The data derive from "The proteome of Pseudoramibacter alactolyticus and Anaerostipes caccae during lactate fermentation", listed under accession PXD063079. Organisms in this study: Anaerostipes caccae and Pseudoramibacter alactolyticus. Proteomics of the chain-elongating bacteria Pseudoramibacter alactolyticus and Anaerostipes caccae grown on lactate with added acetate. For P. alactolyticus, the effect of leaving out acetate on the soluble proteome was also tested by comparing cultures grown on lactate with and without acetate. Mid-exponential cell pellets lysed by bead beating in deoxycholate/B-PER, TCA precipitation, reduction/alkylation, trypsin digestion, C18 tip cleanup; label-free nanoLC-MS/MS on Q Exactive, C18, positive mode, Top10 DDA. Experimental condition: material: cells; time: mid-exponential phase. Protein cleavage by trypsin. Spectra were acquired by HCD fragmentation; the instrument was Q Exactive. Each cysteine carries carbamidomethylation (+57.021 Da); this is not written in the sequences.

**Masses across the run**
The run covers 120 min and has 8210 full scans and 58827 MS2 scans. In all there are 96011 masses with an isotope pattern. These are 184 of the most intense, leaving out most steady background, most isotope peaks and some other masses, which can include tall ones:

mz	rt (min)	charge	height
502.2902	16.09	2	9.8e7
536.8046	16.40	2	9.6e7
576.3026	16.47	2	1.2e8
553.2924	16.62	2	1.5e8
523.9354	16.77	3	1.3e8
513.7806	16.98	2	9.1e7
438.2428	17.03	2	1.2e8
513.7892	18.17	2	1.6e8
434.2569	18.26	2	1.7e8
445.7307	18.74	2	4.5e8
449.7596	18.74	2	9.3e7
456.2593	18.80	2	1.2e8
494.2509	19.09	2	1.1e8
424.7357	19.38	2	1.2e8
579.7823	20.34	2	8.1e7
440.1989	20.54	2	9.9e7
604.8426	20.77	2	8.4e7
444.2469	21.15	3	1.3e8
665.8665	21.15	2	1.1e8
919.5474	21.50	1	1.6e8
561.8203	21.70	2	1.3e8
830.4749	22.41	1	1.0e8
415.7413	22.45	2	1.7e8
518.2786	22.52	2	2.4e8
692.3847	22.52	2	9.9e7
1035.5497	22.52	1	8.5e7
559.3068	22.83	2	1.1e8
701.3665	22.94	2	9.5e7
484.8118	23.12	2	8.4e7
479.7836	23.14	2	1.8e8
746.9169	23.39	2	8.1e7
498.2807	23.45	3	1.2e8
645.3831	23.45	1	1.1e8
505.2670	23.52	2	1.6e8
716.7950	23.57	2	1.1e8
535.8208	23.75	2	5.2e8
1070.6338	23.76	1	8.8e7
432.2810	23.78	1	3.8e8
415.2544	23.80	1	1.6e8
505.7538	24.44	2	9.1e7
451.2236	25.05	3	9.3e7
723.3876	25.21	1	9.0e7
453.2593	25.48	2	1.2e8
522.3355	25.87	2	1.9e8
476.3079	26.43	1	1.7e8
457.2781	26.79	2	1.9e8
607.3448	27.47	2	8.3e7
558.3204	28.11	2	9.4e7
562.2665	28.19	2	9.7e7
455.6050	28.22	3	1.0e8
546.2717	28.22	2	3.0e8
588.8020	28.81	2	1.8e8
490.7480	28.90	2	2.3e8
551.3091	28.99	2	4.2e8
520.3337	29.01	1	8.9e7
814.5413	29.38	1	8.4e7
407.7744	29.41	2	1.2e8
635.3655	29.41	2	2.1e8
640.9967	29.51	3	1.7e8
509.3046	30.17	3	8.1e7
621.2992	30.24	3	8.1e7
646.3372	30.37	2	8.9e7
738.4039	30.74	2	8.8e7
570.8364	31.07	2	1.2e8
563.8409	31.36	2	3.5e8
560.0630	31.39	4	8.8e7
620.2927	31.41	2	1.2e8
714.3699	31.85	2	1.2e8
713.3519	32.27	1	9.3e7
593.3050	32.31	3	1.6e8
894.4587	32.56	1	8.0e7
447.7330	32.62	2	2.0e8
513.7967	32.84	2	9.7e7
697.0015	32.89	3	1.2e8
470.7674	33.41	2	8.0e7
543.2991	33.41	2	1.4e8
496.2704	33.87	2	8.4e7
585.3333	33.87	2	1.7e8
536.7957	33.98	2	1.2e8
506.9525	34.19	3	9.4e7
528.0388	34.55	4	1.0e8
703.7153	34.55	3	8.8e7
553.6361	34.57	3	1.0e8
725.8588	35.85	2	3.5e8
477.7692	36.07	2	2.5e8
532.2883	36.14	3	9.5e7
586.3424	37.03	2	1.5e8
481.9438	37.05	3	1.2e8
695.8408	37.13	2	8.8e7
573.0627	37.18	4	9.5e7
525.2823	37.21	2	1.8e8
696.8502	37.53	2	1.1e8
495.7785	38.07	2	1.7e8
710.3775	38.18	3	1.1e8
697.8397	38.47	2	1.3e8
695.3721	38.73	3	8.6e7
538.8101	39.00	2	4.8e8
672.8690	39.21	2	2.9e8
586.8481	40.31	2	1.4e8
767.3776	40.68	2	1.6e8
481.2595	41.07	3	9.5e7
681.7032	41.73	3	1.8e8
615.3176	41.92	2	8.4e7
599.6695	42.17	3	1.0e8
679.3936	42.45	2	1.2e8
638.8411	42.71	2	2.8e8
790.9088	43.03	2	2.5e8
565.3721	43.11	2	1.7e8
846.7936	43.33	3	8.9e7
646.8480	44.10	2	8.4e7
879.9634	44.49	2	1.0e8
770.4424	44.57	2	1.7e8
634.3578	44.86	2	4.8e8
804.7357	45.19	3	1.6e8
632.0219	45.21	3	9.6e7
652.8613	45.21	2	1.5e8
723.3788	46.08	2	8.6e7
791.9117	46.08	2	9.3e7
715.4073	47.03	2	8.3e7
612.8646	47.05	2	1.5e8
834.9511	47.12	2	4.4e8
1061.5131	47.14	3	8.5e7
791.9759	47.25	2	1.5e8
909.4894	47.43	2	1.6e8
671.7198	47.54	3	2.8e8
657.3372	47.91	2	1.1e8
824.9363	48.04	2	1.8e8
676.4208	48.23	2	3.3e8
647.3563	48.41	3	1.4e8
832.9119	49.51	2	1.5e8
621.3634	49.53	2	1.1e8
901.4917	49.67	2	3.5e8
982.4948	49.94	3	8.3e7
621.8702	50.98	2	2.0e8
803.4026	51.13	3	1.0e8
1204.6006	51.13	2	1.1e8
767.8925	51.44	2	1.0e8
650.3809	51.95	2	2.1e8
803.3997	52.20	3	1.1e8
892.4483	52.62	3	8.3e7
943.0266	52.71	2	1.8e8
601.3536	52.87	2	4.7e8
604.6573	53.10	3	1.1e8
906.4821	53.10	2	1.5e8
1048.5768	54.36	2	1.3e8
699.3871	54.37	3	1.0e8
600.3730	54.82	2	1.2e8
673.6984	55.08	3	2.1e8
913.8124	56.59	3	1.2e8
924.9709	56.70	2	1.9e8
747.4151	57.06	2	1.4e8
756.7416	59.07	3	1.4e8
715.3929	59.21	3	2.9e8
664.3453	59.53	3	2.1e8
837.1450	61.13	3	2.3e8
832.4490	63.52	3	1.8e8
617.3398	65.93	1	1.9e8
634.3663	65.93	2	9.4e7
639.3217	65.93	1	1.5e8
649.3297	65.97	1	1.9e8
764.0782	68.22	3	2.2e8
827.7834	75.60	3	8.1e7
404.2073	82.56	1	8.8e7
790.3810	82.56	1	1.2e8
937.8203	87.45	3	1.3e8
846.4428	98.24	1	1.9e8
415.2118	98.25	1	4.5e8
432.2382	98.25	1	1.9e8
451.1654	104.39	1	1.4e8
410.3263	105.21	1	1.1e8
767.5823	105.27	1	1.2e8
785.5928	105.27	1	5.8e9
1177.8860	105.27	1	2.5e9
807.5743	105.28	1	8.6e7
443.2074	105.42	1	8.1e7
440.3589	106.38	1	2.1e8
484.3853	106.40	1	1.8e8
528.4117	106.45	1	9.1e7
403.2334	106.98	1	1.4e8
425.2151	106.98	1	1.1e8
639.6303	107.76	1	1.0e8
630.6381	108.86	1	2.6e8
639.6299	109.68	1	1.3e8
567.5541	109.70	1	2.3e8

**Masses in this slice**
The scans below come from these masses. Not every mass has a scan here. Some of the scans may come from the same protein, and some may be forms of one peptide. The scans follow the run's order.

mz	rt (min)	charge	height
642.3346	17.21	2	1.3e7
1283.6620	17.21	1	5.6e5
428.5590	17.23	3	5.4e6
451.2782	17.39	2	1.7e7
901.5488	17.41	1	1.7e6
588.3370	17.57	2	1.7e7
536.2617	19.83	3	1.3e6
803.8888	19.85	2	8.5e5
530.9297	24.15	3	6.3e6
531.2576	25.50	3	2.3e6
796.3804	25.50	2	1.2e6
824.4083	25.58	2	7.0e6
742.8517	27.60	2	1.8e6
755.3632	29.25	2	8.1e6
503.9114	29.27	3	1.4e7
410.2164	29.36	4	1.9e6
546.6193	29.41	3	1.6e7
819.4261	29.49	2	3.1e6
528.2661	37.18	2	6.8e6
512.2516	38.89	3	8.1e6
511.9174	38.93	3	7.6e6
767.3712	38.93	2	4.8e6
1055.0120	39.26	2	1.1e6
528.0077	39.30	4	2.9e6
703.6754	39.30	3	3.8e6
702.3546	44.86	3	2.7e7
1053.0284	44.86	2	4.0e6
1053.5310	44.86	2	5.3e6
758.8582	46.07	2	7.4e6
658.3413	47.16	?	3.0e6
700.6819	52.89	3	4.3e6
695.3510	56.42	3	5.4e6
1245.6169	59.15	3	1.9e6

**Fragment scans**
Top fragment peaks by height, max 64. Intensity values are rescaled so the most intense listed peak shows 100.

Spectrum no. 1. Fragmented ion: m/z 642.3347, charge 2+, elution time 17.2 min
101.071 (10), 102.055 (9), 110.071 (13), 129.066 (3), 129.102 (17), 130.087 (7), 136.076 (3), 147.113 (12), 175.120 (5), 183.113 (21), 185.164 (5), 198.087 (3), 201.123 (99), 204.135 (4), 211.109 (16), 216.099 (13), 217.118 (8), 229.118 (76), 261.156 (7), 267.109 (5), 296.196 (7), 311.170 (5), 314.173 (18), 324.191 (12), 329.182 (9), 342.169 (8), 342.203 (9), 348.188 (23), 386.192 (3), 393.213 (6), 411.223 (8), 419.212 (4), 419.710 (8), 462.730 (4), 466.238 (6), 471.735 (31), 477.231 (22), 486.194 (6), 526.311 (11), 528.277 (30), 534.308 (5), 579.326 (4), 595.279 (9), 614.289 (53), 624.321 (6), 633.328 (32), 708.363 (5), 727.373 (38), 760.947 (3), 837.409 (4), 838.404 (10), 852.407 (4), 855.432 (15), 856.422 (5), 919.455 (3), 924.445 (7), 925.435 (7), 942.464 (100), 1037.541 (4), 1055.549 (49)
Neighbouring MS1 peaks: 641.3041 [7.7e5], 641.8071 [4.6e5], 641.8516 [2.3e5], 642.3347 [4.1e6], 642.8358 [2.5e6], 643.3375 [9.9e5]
Interpretation: EVISQIHESGGK
Posterior probability: 0.99
Labelled peaks: 147.113 is y1, 204.135 is y2, 261.156 is y3, 348.188 is y4, 477.231 is y5, 614.289 is y6, 727.373 is y7, 855.432 is y8, 942.464 is y9, 471.735 is y9²⁺, 1055.549 is y10, 528.277 is y10²⁺, 229.118 is b2, 342.203 is b3, 129.102 is y1-H2O, 130.087 is y1-NH3, 838.404 is y8-NH3, 419.212 is y8-H2O²⁺, 419.710 is y8-NH3²⁺, 924.445 is y9-H2O, 925.435 is y9-NH3, 462.730 is y9-H2O²⁺, 1037.541 is y10-H2O, 211.109 is b2-H2O, 324.191 is b3-H2O, 411.223 is b4-H2O, 919.455 is b8-NH3, 102.055 is a1, 201.123 is a2, 633.328 is precursor-H2O²⁺, 198.087 is internal SQ-H2O, 216.099 is internal SQ, 267.109 is internal HE, 311.170 is internal ISQ-H2O, 329.182 is internal ISQ, 466.238 is internal SQIH, 101.071 is imm. Q, 110.071 is imm. H

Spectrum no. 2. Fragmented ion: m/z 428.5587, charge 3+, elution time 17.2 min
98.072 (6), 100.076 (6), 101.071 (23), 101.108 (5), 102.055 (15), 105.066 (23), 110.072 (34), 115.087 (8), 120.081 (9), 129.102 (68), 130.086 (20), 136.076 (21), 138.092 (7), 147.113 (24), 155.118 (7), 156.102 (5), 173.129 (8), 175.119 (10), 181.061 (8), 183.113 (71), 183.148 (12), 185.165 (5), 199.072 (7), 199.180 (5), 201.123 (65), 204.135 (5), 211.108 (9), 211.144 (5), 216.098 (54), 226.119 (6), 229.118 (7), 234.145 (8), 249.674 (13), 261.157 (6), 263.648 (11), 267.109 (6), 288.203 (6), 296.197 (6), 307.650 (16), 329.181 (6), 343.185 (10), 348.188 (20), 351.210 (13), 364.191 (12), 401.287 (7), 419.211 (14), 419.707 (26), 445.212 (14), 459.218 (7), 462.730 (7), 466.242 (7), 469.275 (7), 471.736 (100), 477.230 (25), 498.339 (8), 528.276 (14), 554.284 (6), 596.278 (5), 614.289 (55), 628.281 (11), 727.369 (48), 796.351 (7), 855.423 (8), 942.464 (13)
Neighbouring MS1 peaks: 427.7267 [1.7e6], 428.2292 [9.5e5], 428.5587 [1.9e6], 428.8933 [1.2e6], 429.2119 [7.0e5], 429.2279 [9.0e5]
Same neutral mass as scan 1, at another charge and at about the same time. The peaks in common include that scan's y4, y5, y6, y7, y8, y9, y9²⁺ and y10²⁺.
Interpretation: EVISQIHESGGK
Posterior probability: 0.99
Labelled peaks: 147.113 is y1, 204.135 is y2, 261.157 is y3, 348.188 is y4, 477.230 is y5, 614.289 is y6, 307.650 is y6²⁺, 727.369 is y7, 364.191 is y7²⁺, 855.423 is y8, 942.464 is y9, 471.736 is y9²⁺, 528.276 is y10²⁺, 229.118 is b2, 129.102 is y1-H2O, 130.086 is y1-NH3, 459.218 is y5-H2O, 596.278 is y6-H2O, 419.211 is y8-H2O²⁺, 419.707 is y8-NH3²⁺, 462.730 is y9-H2O²⁺, 211.108 is b2-H2O, 102.055 is a1, 201.123 is a2, 216.098 is internal SQ, 267.109 is internal HE, 329.181 is internal ISQ, 466.242 is internal SQIH, 101.071 is imm. Q, 101.108 is imm. K, 110.072 is imm. H

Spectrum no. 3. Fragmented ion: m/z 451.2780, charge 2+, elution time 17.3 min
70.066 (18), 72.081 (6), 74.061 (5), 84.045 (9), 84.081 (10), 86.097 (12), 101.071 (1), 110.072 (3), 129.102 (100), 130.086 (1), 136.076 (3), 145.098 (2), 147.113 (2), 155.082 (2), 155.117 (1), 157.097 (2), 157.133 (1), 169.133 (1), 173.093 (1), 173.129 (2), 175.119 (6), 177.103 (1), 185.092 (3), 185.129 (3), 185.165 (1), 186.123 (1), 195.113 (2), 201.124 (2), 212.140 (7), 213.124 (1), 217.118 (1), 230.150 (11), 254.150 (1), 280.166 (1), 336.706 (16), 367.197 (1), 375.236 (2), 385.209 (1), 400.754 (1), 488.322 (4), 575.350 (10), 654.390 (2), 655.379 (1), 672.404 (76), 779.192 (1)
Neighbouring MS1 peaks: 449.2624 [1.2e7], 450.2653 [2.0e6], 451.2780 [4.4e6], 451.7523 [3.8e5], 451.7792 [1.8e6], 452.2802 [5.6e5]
Interpretation: TKPSISIR
Posterior probability: 0.99
Labelled peaks: 175.119 is y1, 375.236 is y3, 488.322 is y4, 575.350 is y5, 672.404 is y6, 336.706 is y6²⁺, 400.754 is y7²⁺, 230.150 is b2, 654.390 is y6-H2O, 655.379 is y6-NH3, 212.140 is b2-H2O, 213.124 is b2-NH3, 74.061 is a1, 157.097 is internal PS-CO, 173.129 is internal SI-CO, 185.092 is internal PS, 201.124 is internal SI, 385.209 is internal PSIS, 70.066 is imm. P, 84.081 is imm. K-NH3, 86.097 is imm. L/I

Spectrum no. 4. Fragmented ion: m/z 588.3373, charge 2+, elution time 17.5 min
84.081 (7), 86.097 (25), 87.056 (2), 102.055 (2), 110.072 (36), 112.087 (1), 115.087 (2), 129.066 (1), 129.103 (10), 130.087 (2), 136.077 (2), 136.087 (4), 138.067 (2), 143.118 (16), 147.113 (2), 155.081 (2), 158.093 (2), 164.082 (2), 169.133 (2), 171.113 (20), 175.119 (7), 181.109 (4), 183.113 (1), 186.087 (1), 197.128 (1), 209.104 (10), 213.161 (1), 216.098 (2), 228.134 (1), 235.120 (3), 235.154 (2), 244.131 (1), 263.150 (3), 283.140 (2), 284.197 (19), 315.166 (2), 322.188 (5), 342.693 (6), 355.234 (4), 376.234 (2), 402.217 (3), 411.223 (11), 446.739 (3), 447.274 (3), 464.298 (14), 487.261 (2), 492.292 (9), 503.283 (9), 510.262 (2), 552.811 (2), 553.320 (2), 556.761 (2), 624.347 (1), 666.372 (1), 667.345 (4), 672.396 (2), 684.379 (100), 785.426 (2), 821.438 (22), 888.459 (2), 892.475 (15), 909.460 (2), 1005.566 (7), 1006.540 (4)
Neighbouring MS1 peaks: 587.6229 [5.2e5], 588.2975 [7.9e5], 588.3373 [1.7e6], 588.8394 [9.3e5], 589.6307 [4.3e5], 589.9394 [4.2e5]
Interpretation: AVLAHPGQNLR
Posterior probability: 0.99
Labelled peaks: 175.119 is y1, 684.379 is y6, 342.693 is y6²⁺, 821.438 is y7, 411.223 is y7²⁺, 892.475 is y8, 446.739 is y8²⁺, 1005.566 is y9, 503.283 is y9²⁺, 171.113 is b2, 284.197 is b3, 355.234 is b4, 492.292 is b5, 158.093 is y1-NH3, 143.118 is a2, 464.298 is a5, 155.081 is internal PG, 181.109 is internal AH-CO, 186.087 is internal GQ, 209.104 is internal AH, 213.161 is internal VL, 228.134 is internal NL, 235.120 is internal HP, 283.140 is internal PGQ, 322.188 is internal LAH, 86.097 is imm. L/I, 87.056 is imm. N, 110.072 is imm. H, 112.087 is imm. R-NH3

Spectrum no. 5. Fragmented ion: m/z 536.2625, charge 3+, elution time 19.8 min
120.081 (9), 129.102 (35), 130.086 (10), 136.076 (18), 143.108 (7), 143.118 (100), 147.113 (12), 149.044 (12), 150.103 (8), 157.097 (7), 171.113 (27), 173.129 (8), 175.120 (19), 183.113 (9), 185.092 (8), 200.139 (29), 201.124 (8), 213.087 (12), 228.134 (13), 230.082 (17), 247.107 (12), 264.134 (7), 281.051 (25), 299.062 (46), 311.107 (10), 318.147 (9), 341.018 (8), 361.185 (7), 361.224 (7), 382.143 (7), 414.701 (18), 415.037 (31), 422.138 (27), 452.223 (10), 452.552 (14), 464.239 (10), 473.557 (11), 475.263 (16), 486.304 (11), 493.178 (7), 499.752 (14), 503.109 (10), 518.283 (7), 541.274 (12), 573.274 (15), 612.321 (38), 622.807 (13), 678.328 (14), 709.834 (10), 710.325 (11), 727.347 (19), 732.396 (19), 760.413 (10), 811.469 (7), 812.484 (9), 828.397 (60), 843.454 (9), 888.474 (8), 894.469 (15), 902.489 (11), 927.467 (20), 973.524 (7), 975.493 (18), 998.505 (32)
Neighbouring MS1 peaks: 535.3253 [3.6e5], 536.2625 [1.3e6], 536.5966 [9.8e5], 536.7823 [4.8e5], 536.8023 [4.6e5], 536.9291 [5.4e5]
Interpretation: GIQYM[Oxidation]AVTDHNSVR
Posterior probability: 0.99
Labelled peaks: 175.120 is y1, 361.224 is y3, 475.263 is y4, 612.321 is y5, 727.347 is y6, 828.397 is y7, 414.701 is y7²⁺, 927.467 is y8, 464.239 is y8²⁺, 998.505 is y9, 499.752 is y9²⁺, 573.274 is y10²⁺, 171.113 is b2, 710.325 is y6-NH3, 541.274 is y10-CH4SO²⁺, 709.834 is y12-H2O²⁺, 143.118 is a2, 173.129 is internal VT-CO, 183.113 is internal VT-H2O, 201.124 is internal VT, 311.107 is internal YM[Oxidation], 318.147 is internal M[Oxidation]AV, 382.143 is internal YM[Oxidation]A, 136.076 is imm. Y

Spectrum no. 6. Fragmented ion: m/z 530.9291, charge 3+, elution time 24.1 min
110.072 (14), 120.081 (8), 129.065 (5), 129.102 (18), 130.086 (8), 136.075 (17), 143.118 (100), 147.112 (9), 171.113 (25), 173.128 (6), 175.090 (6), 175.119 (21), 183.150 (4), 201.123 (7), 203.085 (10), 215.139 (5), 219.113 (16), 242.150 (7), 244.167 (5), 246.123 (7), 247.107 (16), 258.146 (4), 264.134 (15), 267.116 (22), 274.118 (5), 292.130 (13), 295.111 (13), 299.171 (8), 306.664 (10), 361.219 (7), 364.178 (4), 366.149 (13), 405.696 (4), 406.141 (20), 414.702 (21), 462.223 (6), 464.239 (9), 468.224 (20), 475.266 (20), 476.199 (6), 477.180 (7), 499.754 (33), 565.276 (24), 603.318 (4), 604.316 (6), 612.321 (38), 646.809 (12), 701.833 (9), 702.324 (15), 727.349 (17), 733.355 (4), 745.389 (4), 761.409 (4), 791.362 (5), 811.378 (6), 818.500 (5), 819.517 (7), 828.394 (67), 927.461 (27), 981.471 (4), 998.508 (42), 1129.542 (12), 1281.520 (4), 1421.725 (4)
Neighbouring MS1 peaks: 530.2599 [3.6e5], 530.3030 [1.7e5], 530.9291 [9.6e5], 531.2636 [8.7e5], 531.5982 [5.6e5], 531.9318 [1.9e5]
Against scan 5, the neutral mass is about 16.00 Da lighter. Shared peaks include scan 5's y5, y6, y7, y7²⁺, y8, y8²⁺, y9 and y9²⁺. Moved by the same mass, divided by the ion's charge: that scan's y10²⁺ to 565.276.
Interpretation: GIQYMAVTDHNSVR
Posterior probability: 0.99
Labelled peaks: 175.119 is y1, 361.219 is y3, 475.266 is y4, 612.321 is y5, 306.664 is y5²⁺, 727.349 is y6, 364.178 is y6²⁺, 828.394 is y7, 414.702 is y7²⁺, 927.461 is y8, 464.239 is y8²⁺, 998.508 is y9, 499.754 is y9²⁺, 1129.542 is y10, 565.276 is y10²⁺, 646.809 is y11²⁺, 171.113 is b2, 299.171 is b3, 811.378 is y7-NH3, 405.696 is y7-H2O²⁺, 981.471 is y9-NH3, 701.833 is y12-H2O²⁺, 702.324 is y12-NH3²⁺, 143.118 is a2, 173.128 is internal VT-CO, 175.090 is internal MA-CO, 201.123 is internal VT, 203.085 is internal MA, 242.150 is internal IQ, 264.134 is internal QY-CO, 267.116 is internal YM-CO, 292.130 is internal QY, 295.111 is internal YM, 366.149 is internal YMA, 110.072 is imm. H, 136.075 is imm. Y

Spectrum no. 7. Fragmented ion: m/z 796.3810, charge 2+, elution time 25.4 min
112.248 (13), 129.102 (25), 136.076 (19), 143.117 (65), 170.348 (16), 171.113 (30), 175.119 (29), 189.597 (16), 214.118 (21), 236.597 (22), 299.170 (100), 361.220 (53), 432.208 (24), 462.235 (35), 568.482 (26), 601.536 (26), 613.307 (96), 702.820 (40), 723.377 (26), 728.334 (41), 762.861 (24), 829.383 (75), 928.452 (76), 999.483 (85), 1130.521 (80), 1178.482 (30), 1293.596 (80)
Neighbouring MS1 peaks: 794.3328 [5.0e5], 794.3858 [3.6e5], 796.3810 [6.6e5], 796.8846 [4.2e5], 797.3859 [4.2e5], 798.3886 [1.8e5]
Compared with scan 6, the neutral mass is about 0.98 Da heavier. The peaks in common include scan 6's b2, b3, y1 and y3. Moved by the same mass: scan 6's y5 to 613.307, y6 to 728.334, y7 to 829.383, y8 to 928.452, y9 to 999.483.
Interpretation: GIQYMAVTDHN[Deamidated]SVR
Posterior probability: 0.98
Labelled peaks: 175.119 is y1, 361.220 is y3, 613.307 is y5, 728.334 is y6, 829.383 is y7, 928.452 is y8, 999.483 is y9, 1130.521 is y10, 1293.596 is y11, 171.113 is b2, 299.170 is b3, 462.235 is b4, 702.820 is y12-NH3²⁺, 143.117 is a2, 136.076 is imm. Y

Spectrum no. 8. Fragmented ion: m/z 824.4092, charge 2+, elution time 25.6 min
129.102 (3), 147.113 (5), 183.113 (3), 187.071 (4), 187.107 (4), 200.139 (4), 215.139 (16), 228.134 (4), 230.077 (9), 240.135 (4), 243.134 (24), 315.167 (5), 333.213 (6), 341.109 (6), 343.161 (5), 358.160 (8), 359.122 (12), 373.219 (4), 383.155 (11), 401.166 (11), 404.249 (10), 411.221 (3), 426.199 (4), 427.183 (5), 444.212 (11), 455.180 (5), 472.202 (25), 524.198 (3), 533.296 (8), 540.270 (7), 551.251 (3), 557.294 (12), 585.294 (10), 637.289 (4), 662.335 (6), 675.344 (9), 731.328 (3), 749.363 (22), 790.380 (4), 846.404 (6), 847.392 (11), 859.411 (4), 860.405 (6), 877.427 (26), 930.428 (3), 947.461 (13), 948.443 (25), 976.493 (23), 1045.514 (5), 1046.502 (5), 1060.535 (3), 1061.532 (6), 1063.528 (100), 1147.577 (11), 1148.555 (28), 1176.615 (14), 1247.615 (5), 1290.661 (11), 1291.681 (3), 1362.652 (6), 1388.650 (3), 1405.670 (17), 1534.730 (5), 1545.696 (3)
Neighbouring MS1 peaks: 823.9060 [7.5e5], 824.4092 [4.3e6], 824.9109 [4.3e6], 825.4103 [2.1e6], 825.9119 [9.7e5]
Interpretation: IEDNISVQSEEASVK
Posterior probability: 0.99
Labelled peaks: 147.113 is y1, 333.213 is y3, 404.249 is y4, 533.296 is y5, 662.335 is y6, 749.363 is y7, 877.427 is y8, 976.493 is y9, 1063.528 is y10, 1176.615 is y11, 1290.661 is y12, 1405.670 is y13, 1534.730 is y14, 243.134 is b2, 358.160 is b3, 472.202 is b4, 585.294 is b5, 129.102 is y1-H2O, 859.411 is y8-H2O, 860.405 is y8-NH3, 1045.514 is y10-H2O, 1046.502 is y10-NH3, 1388.650 is y13-NH3, 455.180 is b4-NH3, 215.139 is a2, 444.212 is a4, 557.294 is a5, 187.107 is internal SV, 200.139 is internal NI-CO, 228.134 is internal NI, 230.077 is internal DN, 315.167 is internal NIS, 341.109 is internal EDN-H2O, 343.161 is internal DNI, 359.122 is internal EDN

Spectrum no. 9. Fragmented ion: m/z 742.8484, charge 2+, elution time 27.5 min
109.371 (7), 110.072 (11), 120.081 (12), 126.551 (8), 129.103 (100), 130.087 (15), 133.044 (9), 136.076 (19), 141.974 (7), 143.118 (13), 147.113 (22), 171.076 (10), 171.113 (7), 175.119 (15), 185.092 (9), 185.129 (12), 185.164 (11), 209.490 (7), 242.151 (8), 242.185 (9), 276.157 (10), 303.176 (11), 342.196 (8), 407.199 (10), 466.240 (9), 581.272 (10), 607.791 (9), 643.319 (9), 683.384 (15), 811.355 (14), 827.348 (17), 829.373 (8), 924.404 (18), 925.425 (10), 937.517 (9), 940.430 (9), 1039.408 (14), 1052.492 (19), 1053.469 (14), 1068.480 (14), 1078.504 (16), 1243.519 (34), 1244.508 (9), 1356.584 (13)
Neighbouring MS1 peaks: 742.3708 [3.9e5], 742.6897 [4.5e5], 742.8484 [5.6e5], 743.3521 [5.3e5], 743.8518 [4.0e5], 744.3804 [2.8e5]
Interpretation: KLGFDVSESDMEK
Posterior probability: 0.90
Labelled peaks: 147.113 is y1, 276.157 is y2, 407.199 is y3, 924.404 is y8, 1039.408 is y9, 1243.519 is y11, 1356.584 is y12, 242.185 is b2, 1078.504 is b10, 129.103 is y1-H2O, 130.087 is y1-NH3, 120.081 is imm. F

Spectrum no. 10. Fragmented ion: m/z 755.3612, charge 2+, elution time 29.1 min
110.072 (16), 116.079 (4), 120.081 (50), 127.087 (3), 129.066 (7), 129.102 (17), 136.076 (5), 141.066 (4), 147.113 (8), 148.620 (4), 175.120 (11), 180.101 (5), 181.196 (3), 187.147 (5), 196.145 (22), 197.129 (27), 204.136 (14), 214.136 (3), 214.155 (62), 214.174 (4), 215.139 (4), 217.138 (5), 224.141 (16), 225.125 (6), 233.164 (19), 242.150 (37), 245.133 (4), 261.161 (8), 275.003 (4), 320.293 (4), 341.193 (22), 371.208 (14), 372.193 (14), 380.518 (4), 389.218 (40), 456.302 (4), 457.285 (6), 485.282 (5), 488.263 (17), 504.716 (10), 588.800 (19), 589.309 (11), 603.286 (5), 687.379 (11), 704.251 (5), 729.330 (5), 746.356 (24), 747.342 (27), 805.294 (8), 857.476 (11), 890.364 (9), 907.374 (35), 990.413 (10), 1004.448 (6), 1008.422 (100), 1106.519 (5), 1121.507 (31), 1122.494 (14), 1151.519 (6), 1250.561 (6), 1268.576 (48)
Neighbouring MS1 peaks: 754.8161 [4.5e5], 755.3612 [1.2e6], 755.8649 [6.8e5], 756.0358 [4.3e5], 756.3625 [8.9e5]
Interpretation: QLFITCGSDFHGK
Posterior probability: 0.99
Labelled peaks: 147.113 is y1, 204.136 is y2, 341.193 is y3, 488.263 is y4, 603.286 is y5, 747.342 is y7, 907.374 is y8, 1008.422 is y9, 504.716 is y9²⁺, 1121.507 is y10, 1268.576 is y11, 242.150 is b2, 389.218 is b3, 129.102 is y1-H2O, 729.330 is y7-H2O, 990.413 is y9-H2O, 1250.561 is y11-H2O, 224.141 is b2-H2O, 225.125 is b2-NH3, 371.208 is b3-H2O, 372.193 is b3-NH3, 485.282 is b4-NH3, 1004.448 is b9-H2O, 1151.519 is b10-H2O, 214.155 is a2, 746.356 is precursor-H2O²⁺, 197.129 is internal IT-H2O, 215.139 is internal IT, 233.164 is internal LF-CO, 261.161 is internal LF, 110.072 is imm. H, 120.081 is imm. F

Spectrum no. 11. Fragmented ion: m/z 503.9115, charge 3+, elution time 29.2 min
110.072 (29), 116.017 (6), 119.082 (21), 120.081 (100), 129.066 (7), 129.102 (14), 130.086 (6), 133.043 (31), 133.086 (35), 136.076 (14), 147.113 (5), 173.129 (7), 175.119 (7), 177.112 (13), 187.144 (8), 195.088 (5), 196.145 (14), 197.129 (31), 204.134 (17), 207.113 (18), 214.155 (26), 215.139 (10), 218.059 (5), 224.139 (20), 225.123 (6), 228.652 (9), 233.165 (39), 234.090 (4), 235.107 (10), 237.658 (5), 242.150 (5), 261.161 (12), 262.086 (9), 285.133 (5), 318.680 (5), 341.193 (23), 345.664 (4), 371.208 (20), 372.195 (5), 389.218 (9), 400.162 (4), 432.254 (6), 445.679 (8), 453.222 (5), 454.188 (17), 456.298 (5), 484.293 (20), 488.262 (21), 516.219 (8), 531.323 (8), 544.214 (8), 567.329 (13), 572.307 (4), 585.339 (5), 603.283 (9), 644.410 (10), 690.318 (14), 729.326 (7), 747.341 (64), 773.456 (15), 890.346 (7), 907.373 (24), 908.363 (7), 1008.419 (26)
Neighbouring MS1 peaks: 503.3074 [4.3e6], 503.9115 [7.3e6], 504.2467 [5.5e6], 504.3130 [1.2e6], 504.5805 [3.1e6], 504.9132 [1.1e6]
The same neutral mass as scan 10, in a different charge state and at about the same time. Recurring here: scan 10's y1, y2, y3, y4, y5, y7, y8 and y9.
Interpretation: QLFITCGSDFHGK
Posterior probability: 0.99
Labelled peaks: 147.113 is y1, 204.134 is y2, 341.193 is y3, 488.262 is y4, 603.283 is y5, 690.318 is y6, 345.664 is y6²⁺, 747.341 is y7, 907.373 is y8, 454.188 is y8²⁺, 1008.419 is y9, 242.150 is b2, 389.218 is b3, 129.102 is y1-H2O, 130.086 is y1-NH3, 729.326 is y7-H2O, 890.346 is y8-NH3, 445.679 is y8-NH3²⁺, 224.139 is b2-H2O, 225.123 is b2-NH3, 371.208 is b3-H2O, 372.195 is b3-NH3, 484.293 is b4-H2O, 585.339 is b5-H2O, 214.155 is a2, 187.144 is internal IT-CO, 195.088 is internal HG, 197.129 is internal IT-H2O, 215.139 is internal IT, 218.059 is internal CG, 233.165 is internal LF-CO, 234.090 is internal TC-CO, 261.161 is internal LF, 262.086 is internal TC, 285.133 is internal FH, 400.162 is internal DFH, 110.072 is imm. H, 120.081 is imm. F, 133.043 is imm. C(cam)

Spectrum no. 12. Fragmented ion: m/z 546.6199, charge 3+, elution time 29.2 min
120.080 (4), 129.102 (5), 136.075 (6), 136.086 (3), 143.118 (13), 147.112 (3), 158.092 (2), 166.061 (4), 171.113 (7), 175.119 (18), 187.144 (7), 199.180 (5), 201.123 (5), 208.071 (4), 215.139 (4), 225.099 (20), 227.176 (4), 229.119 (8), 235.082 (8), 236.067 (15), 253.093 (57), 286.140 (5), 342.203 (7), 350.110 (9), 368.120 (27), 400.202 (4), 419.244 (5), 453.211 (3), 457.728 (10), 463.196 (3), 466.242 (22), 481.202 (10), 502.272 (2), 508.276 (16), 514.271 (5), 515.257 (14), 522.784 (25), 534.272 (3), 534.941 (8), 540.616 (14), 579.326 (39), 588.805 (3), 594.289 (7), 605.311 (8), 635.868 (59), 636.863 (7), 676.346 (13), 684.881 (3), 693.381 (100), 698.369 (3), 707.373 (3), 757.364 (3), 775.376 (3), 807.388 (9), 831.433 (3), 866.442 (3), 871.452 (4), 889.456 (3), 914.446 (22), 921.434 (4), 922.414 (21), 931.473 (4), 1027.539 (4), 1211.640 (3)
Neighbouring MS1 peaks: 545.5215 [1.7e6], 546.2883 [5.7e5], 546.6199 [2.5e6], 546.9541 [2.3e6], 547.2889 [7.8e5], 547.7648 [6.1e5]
Interpretation: DHDLLLPYRPGGER
Posterior probability: 0.99
Labelled peaks: 175.119 is y1, 515.257 is y5, 931.473 is y8, 466.242 is y8²⁺, 522.784 is y9²⁺, 579.326 is y10²⁺, 635.868 is y11²⁺, 693.381 is y12²⁺, 508.276 is y13³⁺, 253.093 is b2, 368.120 is b3, 481.202 is b4, 594.289 is b5, 707.373 is b6, 158.092 is y1-NH3, 914.446 is y8-NH3, 457.728 is y8-NH3²⁺, 1027.539 is y9-NH3, 514.271 is y9-NH3²⁺, 235.082 is b2-H2O, 350.110 is b3-H2O, 463.196 is b4-H2O, 225.099 is a2, 453.211 is a4, 540.616 is precursor-H2O³⁺, 199.180 is internal LL-CO, 201.123 is internal DL-CO, 227.176 is internal LL, 229.119 is internal DL, 342.203 is internal DLL, 136.075 is imm. Y

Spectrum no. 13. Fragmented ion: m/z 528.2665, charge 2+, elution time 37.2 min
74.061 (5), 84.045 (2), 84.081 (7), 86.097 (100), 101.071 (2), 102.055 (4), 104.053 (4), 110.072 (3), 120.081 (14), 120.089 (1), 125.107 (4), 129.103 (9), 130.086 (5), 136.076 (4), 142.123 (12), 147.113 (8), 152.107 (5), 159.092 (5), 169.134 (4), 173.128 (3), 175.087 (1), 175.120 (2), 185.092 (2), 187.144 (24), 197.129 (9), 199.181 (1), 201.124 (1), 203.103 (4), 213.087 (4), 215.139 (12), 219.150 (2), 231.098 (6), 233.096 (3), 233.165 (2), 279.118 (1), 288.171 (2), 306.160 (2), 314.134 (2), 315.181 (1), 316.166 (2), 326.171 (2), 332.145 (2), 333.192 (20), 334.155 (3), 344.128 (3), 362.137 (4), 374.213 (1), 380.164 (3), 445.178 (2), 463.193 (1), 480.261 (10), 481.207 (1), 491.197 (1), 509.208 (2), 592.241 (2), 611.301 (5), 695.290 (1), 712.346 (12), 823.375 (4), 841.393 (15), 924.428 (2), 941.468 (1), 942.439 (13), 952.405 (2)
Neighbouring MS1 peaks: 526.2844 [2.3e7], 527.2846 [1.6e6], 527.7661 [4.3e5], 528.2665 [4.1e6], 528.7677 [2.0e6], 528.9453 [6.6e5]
Interpretation: LTETMFWK
Posterior probability: 0.99
Labelled peaks: 147.113 is y1, 333.192 is y2, 480.261 is y3, 611.301 is y4, 712.346 is y5, 841.393 is y6, 942.439 is y7, 215.139 is b2, 129.103 is y1-H2O, 130.086 is y1-NH3, 315.181 is y2-H2O, 316.166 is y2-NH3, 823.375 is y6-H2O, 924.428 is y7-H2O, 197.129 is b2-H2O, 326.171 is b3-H2O, 187.144 is a2, 203.103 is internal TE-CO, 213.087 is internal TE-H2O, 231.098 is internal TE, 233.096 is internal TM, 279.118 is internal MF, 306.160 is internal FW-CO, 314.134 is internal TET-H2O, 332.145 is internal TET, 334.155 is internal FW, 344.128 is internal ETM-H2O, 362.137 is internal ETM, 380.164 is internal TMF, 509.208 is internal ETMF, 74.061 is imm. T, 84.045 is imm. E-H2O, 84.081 is imm. K-NH3, 86.097 is imm. L/I, 102.055 is imm. E, 104.053 is imm. M, 120.081 is imm. F, 159.092 is imm. W

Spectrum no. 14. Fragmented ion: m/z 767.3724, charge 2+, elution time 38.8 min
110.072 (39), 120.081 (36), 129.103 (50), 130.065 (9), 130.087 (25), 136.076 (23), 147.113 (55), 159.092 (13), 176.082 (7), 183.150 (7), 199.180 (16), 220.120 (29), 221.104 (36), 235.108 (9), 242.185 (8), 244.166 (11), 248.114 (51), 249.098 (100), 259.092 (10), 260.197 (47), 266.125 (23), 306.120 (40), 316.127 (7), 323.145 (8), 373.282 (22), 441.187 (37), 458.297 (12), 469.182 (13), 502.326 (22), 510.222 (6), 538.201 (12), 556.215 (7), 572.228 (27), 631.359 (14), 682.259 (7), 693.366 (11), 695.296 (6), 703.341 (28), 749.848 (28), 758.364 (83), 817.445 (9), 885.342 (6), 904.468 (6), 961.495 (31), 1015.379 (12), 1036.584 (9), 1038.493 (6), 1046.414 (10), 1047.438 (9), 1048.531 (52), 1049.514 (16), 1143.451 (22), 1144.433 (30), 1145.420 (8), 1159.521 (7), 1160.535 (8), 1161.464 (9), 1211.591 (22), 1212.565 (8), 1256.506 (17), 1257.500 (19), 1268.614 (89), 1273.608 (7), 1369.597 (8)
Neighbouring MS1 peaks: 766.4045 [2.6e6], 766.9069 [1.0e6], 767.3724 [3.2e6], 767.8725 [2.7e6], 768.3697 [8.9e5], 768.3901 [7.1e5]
Interpretation: QHGYSGSWEELLK
Posterior probability: 0.99
Labelled peaks: 147.113 is y1, 260.197 is y2, 373.282 is y3, 502.326 is y4, 631.359 is y5, 817.445 is y6, 904.468 is y7, 961.495 is y8, 1048.531 is y9, 1211.591 is y10, 1268.614 is y11, 703.341 is y12²⁺, 266.125 is b2, 323.145 is b3, 1161.464 is b10, 129.103 is y1-H2O, 130.087 is y1-NH3, 242.185 is y2-H2O, 248.114 is b2-H2O, 249.098 is b2-NH3, 306.120 is b3-NH3, 469.182 is b4-NH3, 556.215 is b5-NH3, 1015.379 is b9-NH3, 1143.451 is b10-H2O, 1144.433 is b10-NH3, 572.228 is b10-H2O²⁺, 1257.500 is b11-NH3, 1369.597 is b12-H2O, 758.364 is precursor-H2O²⁺, 259.092 is internal EE, 316.127 is internal WE, 110.072 is imm. H, 136.076 is imm. Y, 159.092 is imm. W

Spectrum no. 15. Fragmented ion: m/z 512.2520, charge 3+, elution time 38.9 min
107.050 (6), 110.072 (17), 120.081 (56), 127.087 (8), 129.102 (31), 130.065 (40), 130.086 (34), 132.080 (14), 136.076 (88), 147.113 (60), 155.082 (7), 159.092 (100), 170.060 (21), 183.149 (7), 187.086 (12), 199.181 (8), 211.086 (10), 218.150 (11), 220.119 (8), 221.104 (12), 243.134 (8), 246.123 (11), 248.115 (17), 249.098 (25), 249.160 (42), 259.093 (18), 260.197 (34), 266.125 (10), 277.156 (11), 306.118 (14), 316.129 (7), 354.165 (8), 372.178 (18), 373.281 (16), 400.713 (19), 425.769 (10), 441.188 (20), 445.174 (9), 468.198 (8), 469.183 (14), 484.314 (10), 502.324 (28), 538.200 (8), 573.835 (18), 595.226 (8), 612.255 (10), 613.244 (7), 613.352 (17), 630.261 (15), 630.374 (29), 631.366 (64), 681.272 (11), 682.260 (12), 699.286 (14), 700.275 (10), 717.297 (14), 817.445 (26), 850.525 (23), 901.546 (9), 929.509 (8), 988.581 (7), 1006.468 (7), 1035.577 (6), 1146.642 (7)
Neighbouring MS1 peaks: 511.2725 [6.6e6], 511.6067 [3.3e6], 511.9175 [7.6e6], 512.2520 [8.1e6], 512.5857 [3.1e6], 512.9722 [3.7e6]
Interpretation: QHGYSGSWEELLK selected as M+1
Posterior probability: 0.99
Labelled peaks: 147.113 is y1, 260.197 is y2, 373.281 is y3, 502.324 is y4, 631.366 is y5, 817.445 is y6, 266.125 is b2, 630.261 is b6, 717.297 is b7, 129.102 is y1-H2O, 130.086 is y1-NH3, 484.314 is y4-H2O, 613.352 is y5-H2O, 400.713 is y6-NH3²⁺, 248.115 is b2-H2O, 249.098 is b2-NH3, 306.118 is b3-NH3, 468.198 is b4-H2O, 469.183 is b4-NH3, 612.255 is b6-H2O, 699.286 is b7-H2O, 700.275 is b7-NH3, 243.134 is internal EL, 259.093 is internal EE, 316.129 is internal WE, 354.165 is internal EEL-H2O, 372.178 is internal EEL, 445.174 is internal WEE, 110.072 is imm. H, 136.076 is imm. Y, 159.092 is imm. W

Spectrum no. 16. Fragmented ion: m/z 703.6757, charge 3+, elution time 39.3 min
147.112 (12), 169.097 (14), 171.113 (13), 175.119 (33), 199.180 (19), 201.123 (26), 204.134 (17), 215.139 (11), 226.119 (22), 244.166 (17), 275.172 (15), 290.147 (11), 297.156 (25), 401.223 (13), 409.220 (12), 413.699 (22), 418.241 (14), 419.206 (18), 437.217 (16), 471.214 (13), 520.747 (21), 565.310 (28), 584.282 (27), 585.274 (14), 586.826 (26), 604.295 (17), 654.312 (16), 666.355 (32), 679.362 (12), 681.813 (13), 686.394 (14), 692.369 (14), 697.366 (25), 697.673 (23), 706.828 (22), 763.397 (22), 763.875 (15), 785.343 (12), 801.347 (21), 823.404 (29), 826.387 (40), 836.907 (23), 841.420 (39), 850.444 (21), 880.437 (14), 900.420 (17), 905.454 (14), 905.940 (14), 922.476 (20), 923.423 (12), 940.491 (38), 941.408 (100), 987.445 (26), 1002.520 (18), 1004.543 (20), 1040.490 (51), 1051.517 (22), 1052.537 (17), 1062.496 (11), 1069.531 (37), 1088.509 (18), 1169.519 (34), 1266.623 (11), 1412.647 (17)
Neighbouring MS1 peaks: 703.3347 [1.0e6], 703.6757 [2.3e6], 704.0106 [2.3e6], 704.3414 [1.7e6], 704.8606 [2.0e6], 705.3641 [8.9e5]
Interpretation: EGIHFISGVEVDCTFKDR
Posterior probability: 0.99
Labelled peaks: 175.119 is y1, 290.147 is y2, 418.241 is y3, 565.310 is y4, 666.355 is y5, 826.387 is y6, 413.699 is y6²⁺, 941.408 is y7, 471.214 is y7²⁺, 1040.490 is y8, 520.747 is y8²⁺, 1169.519 is y9, 585.274 is y9²⁺, 1412.647 is y12, 706.828 is y12²⁺, 836.907 is y14²⁺, 437.217 is b4, 584.282 is b5, 697.366 is b6, 841.420 is b8, 940.491 is b9, 1069.531 is b10, 654.312 is y11-H2O²⁺, 419.206 is b4-H2O, 679.362 is b6-H2O, 823.404 is b8-H2O, 922.476 is b9-H2O, 1051.517 is b10-H2O, 409.220 is a4, 697.673 is precursor-H2O³⁺, 171.113 is internal GI, 201.123 is internal IS

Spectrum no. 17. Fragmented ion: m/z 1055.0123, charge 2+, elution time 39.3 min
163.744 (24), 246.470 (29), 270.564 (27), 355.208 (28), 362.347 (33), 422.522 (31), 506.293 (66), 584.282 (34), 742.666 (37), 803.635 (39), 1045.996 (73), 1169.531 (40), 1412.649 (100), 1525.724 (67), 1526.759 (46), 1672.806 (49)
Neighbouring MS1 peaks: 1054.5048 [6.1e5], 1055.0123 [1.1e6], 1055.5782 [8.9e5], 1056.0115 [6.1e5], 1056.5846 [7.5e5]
The same neutral mass as scan 16, at another charge and at about the same time. The peaks in common include scan 16's b5, y9 and y12.
Interpretation: EGIHFISGVEVDCTFKDR
Posterior probability: 0.60
Labelled peaks: 1169.531 is y9, 1412.649 is y12, 1525.724 is y13, 1672.806 is y14, 584.282 is b5, 1045.996 is precursor-H2O²⁺

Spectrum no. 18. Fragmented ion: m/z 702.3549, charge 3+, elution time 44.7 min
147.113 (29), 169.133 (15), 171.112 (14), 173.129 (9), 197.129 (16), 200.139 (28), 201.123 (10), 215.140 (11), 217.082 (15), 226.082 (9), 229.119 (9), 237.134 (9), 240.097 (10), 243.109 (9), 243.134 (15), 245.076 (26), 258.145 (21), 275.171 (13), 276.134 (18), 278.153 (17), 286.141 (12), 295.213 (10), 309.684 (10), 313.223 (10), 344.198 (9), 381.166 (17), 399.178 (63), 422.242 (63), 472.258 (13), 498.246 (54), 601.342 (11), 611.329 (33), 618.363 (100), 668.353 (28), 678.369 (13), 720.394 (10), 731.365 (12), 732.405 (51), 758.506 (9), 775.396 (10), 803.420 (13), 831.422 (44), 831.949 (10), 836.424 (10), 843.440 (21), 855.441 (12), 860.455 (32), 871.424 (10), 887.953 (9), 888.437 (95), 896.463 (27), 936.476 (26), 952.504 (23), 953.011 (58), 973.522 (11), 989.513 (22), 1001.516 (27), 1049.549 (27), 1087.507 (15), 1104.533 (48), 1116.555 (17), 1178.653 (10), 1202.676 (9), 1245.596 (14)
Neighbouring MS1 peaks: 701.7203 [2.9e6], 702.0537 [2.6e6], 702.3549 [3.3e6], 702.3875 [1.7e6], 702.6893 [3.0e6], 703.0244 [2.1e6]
Interpretation: NFHVLGYGIDEQNPVFQK
Posterior probability: 0.99
Labelled peaks: 147.113 is y1, 275.171 is y2, 422.242 is y3, 618.363 is y5, 309.684 is y5²⁺, 732.405 is y6, 860.455 is y7, 989.513 is y8, 1104.533 is y9, 399.178 is b3, 498.246 is b4, 611.329 is b5, 668.353 is b6, 831.422 is b7, 888.437 is b8, 1001.516 is b9, 1116.555 is b10, 1245.596 is b11, 258.145 is y2-NH3, 601.342 is y5-NH3, 843.440 is y7-NH3, 1087.507 is y9-NH3, 381.166 is b3-H2O, 803.420 is a7, 973.522 is a9, 169.133 is internal PV-CO, 171.112 is internal LG, 197.129 is internal PV, 201.123 is internal ID-CO, 217.082 is internal DE-CO, 229.119 is internal ID, 237.134 is internal HV, 243.109 is internal QN, 245.076 is internal DE, 276.134 is internal FQ, 286.141 is internal GID, 344.198 is internal PVF, 472.258 is internal PVFQ

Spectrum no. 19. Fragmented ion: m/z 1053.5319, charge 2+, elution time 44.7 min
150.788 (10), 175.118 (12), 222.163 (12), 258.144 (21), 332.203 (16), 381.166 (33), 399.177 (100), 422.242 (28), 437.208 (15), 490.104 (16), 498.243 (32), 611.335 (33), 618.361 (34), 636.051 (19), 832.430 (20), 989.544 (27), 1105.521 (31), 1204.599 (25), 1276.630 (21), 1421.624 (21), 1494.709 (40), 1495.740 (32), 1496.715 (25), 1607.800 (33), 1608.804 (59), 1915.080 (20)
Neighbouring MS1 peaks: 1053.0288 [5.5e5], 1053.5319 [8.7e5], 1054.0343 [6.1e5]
Interpretation: NFHVLGYGIDEQNPVFQK selected as M+1
Posterior probability: 0.90
Labelled peaks: 422.242 is y3, 618.361 is y5, 1494.709 is y13, 1607.800 is y14, 399.177 is b3, 498.243 is b4, 611.335 is b5, 258.144 is y2-NH3, 381.166 is b3-H2O, 1608.804 is y14 M+1

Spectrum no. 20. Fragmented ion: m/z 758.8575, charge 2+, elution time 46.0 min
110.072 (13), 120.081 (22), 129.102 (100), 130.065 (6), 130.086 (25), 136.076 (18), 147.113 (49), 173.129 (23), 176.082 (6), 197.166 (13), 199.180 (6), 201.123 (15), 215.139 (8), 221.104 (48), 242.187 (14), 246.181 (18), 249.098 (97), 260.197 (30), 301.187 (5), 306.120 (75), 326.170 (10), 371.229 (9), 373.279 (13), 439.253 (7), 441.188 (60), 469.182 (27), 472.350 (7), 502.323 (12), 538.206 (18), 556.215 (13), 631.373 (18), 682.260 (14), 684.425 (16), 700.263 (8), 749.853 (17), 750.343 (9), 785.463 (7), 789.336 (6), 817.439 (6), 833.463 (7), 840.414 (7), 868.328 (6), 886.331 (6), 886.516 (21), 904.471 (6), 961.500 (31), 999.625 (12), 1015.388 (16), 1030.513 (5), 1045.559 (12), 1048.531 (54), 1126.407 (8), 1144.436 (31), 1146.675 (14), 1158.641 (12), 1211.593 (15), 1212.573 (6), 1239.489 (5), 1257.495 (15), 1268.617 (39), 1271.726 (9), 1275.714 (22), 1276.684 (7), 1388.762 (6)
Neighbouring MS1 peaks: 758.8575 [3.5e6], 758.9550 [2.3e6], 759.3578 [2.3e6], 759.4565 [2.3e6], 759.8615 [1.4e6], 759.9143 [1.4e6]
Compared with scan 14, the neutral mass is about 17.03 Da lighter. Shared peaks include scan 14's y4, y5, y6, y7, y8, y9, y10 and y11. Shifted by that mass: scan 14's b2 to 249.098, b3 to 306.120, b10 to 1144.436.
Interpretation: [Gln->pyro-Glu]-QHGYSGSWEELLK
Posterior probability: 0.99
Labelled peaks: 147.113 is y1, 260.197 is y2, 373.279 is y3, 502.323 is y4, 631.373 is y5, 817.439 is y6, 904.471 is y7, 961.500 is y8, 1048.531 is y9, 1211.593 is y10, 1268.617 is y11, 249.098 is b2, 306.120 is b3, 469.182 is b4, 556.215 is b5, 700.263 is b7, 1015.388 is b9, 1144.436 is b10, 129.102 is y1-H2O, 130.086 is y1-NH3, 1030.513 is y9-H2O, 538.206 is b5-H2O, 682.260 is b7-H2O, 868.328 is b8-H2O, 221.104 is a2, 441.188 is a4, 749.853 is precursor-H2O²⁺, 750.343 is precursor-NH3²⁺, 110.072 is imm. H, 136.076 is imm. Y
Another precursor seems to contribute: KIEFLTTPDLIVK [z=2] - 242.187 is b2, 246.181 is y2, 371.229 is b3, 472.350 is y4, 684.425 is y6, 1045.559 is b9, 1146.675 is y10, 1158.641 is b10, 1271.726 is b11, 1275.714 is y11

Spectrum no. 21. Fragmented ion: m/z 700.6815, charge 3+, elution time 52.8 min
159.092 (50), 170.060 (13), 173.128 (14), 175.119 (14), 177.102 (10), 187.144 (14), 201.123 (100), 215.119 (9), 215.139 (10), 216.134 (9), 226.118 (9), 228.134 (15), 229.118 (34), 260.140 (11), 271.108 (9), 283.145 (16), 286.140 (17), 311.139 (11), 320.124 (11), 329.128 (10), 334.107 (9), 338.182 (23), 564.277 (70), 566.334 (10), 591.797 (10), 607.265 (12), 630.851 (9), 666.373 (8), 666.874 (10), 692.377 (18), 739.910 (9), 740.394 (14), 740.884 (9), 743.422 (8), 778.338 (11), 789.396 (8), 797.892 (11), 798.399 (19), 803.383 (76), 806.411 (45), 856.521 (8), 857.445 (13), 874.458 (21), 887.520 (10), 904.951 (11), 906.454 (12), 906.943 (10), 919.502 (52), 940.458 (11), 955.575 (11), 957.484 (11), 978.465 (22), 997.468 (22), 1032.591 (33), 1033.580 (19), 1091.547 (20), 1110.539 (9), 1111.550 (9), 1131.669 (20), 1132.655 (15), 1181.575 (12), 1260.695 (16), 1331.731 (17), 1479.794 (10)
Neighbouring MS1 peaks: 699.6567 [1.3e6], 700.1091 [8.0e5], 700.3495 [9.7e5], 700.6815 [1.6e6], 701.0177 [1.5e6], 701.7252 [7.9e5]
Interpretation: WTGEM[Oxidation]FAEVLLNKPEYR selected as M+1
Posterior probability: 0.99
Labelled peaks: 175.119 is y1, 338.182 is y2, 564.277 is y4, 692.377 is y5, 806.411 is y6, 919.502 is y7, 1032.591 is y8, 1131.669 is y9, 566.334 is y9²⁺, 1260.695 is y10, 630.851 is y10²⁺, 1331.731 is y11, 666.373 is y11²⁺, 739.910 is y12²⁺, 906.454 is y15²⁺, 789.396 is y6-NH3, 874.458 is y15-CH4SO²⁺, 260.140 is a2, 334.107 is internal GEM[Oxidation], 159.092 is imm. W, 666.874 is y11²⁺ M+1

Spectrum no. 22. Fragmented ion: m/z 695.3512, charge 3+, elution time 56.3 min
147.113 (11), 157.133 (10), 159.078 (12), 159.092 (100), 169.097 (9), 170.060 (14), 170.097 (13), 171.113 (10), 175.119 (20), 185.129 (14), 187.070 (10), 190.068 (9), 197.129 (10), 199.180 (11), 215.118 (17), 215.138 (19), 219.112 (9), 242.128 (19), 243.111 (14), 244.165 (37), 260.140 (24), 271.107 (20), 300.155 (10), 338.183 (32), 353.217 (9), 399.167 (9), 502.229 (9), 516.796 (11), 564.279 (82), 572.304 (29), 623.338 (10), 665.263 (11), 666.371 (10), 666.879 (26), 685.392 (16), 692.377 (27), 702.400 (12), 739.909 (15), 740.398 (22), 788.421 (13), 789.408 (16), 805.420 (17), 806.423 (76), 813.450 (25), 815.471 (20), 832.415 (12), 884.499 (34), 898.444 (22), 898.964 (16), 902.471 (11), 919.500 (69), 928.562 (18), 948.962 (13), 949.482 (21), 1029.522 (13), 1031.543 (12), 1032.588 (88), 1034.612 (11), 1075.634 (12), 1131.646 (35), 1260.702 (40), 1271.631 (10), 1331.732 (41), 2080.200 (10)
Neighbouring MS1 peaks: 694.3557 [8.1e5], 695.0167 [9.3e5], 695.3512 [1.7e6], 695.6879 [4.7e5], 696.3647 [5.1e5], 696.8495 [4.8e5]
Interpretation: WTGEMFAEVLLNKPEYR selected as M+1
Posterior probability: 0.99
Labelled peaks: 175.119 is y1, 338.183 is y2, 564.279 is y4, 692.377 is y5, 806.423 is y6, 919.500 is y7, 1032.588 is y8, 516.796 is y8²⁺, 1131.646 is y9, 1260.702 is y10, 1331.732 is y11, 666.371 is y11²⁺, 739.909 is y12²⁺, 805.420 is y13²⁺, 898.444 is y15²⁺, 948.962 is y16²⁺, 788.421 is y6-H2O, 902.471 is y7-NH3, 260.140 is a2, 159.078 is internal TG, 187.070 is internal GE, 219.112 is internal FA, 300.155 is internal AEV, 159.092 is imm. W, 666.879 is y11²⁺ M+1

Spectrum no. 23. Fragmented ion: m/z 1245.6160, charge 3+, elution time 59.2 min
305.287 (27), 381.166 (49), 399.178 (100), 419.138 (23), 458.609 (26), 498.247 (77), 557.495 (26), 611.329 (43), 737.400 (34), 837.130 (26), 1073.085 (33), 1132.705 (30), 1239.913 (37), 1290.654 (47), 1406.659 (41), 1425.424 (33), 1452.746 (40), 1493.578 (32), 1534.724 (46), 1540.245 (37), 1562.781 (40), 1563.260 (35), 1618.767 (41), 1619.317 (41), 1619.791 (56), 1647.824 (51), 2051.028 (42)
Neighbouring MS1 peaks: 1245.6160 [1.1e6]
Interpretation: NFHVLGYGIDEQN[Deamidated]PVFQKIEDNISVQSEEASVK
Posterior probability: 0.25
Competing matches: NFHVLGYGIDEQ[Deamidated]NPVFQKIEDNISVQSEEASVK (0.15); NFHVLGYGIDEQNPVFQKIEDNISVQSEEASVK selected as M+1 (0.15)
Labelled peaks, assuming the first: 1290.654 is y12, 1534.724 is y14, 1647.824 is y15, 2051.028 is y18, 1619.317 is y29²⁺, 399.178 is b3, 498.247 is b4, 611.329 is b5, 381.166 is b3-H2O

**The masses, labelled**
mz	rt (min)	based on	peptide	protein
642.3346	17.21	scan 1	EVISQIHESGGK	PHP domain protein (B0MH79)
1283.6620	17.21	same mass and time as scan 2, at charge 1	EVISQIHESGGK	PHP domain protein (B0MH79)
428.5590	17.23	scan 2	EVISQIHESGGK	PHP domain protein (B0MH79)
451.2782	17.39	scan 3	TKPSISIR	PHP domain protein (B0MH79)
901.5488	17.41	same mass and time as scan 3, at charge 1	TKPSISIR	PHP domain protein (B0MH79)
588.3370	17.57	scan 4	AVLAHPGQNLR	PHP domain protein (B0MH79)
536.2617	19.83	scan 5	GIQYM[Oxidation]AVTDHNSVR	PHP domain protein (B0MH79)
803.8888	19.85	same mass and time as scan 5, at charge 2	GIQYM[Oxidation]AVTDHNSVR	PHP domain protein (B0MH79)
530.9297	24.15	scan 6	GIQYMAVTDHNSVR	PHP domain protein (B0MH79)
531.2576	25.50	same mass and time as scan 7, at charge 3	GIQYMAVTDHN[Deamidated]SVR	PHP domain protein (B0MH79)
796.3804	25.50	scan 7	GIQYMAVTDHN[Deamidated]SVR	PHP domain protein (B0MH79)
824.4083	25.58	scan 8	IEDNISVQSEEASVK	PHP domain protein (B0MH79)
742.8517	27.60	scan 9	KLGFDVSESDMEK	PHP domain protein (B0MH79)
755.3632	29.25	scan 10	QLFITCGSDFHGK	PHP domain protein (B0MH79)
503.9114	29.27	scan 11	QLFITCGSDFHGK	PHP domain protein (B0MH79)
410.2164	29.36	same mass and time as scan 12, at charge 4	DHDLLLPYRPGGER	PHP domain protein (B0MH79)
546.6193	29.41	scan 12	DHDLLLPYRPGGER	PHP domain protein (B0MH79)
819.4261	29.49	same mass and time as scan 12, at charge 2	DHDLLLPYRPGGER	PHP domain protein (B0MH79)
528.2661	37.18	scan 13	LTETMFWK	PHP domain protein (B0MH79)
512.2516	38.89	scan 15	QHGYSGSWEELLK selected as M+1	PHP domain protein (B0MH79)
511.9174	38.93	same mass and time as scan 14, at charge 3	QHGYSGSWEELLK	PHP domain protein (B0MH79)
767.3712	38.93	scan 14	QHGYSGSWEELLK	PHP domain protein (B0MH79)
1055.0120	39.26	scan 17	EGIHFISGVEVDCTFKDR (uncertain)	PHP domain protein (B0MH79), if the peptide is right
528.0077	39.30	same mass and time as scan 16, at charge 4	EGIHFISGVEVDCTFKDR	PHP domain protein (B0MH79)
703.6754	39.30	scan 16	EGIHFISGVEVDCTFKDR	PHP domain protein (B0MH79)
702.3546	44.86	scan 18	NFHVLGYGIDEQNPVFQK	PHP domain protein (B0MH79)
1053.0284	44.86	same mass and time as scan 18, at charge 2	NFHVLGYGIDEQNPVFQK	PHP domain protein (B0MH79)
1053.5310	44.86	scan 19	NFHVLGYGIDEQNPVFQK selected as M+1	PHP domain protein (B0MH79)
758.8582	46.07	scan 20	[Gln->pyro-Glu]-QHGYSGSWEELLK	PHP domain protein (B0MH79)
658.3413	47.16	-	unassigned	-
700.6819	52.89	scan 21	WTGEM[Oxidation]FAEVLLNKPEYR selected as M+1	PHP domain protein (B0MH79)
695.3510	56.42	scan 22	WTGEMFAEVLLNKPEYR selected as M+1	PHP domain protein (B0MH79)
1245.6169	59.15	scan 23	NFHVLGYGIDEQN[Deamidated]PVFQKIEDNISVQSEEASVK (only a guess)	PHP domain protein (B0MH79), if the peptide is right

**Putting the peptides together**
- Scans 1, 2, 3, 4, 5, 6, 7, 8, 9, 10, 11, 12, 13, 14, 15, 16, 18, 19, 20, 21 and 22: 13 peptides of PHP domain protein (ANACAC_02841, B0MH79, Anaerostipes caccae). These scans cover residues 38-51, 63-113, 120-140, 143-173, 203-225 and 265-298 of its 304 residues. Scans 17 and 23 may belong here too.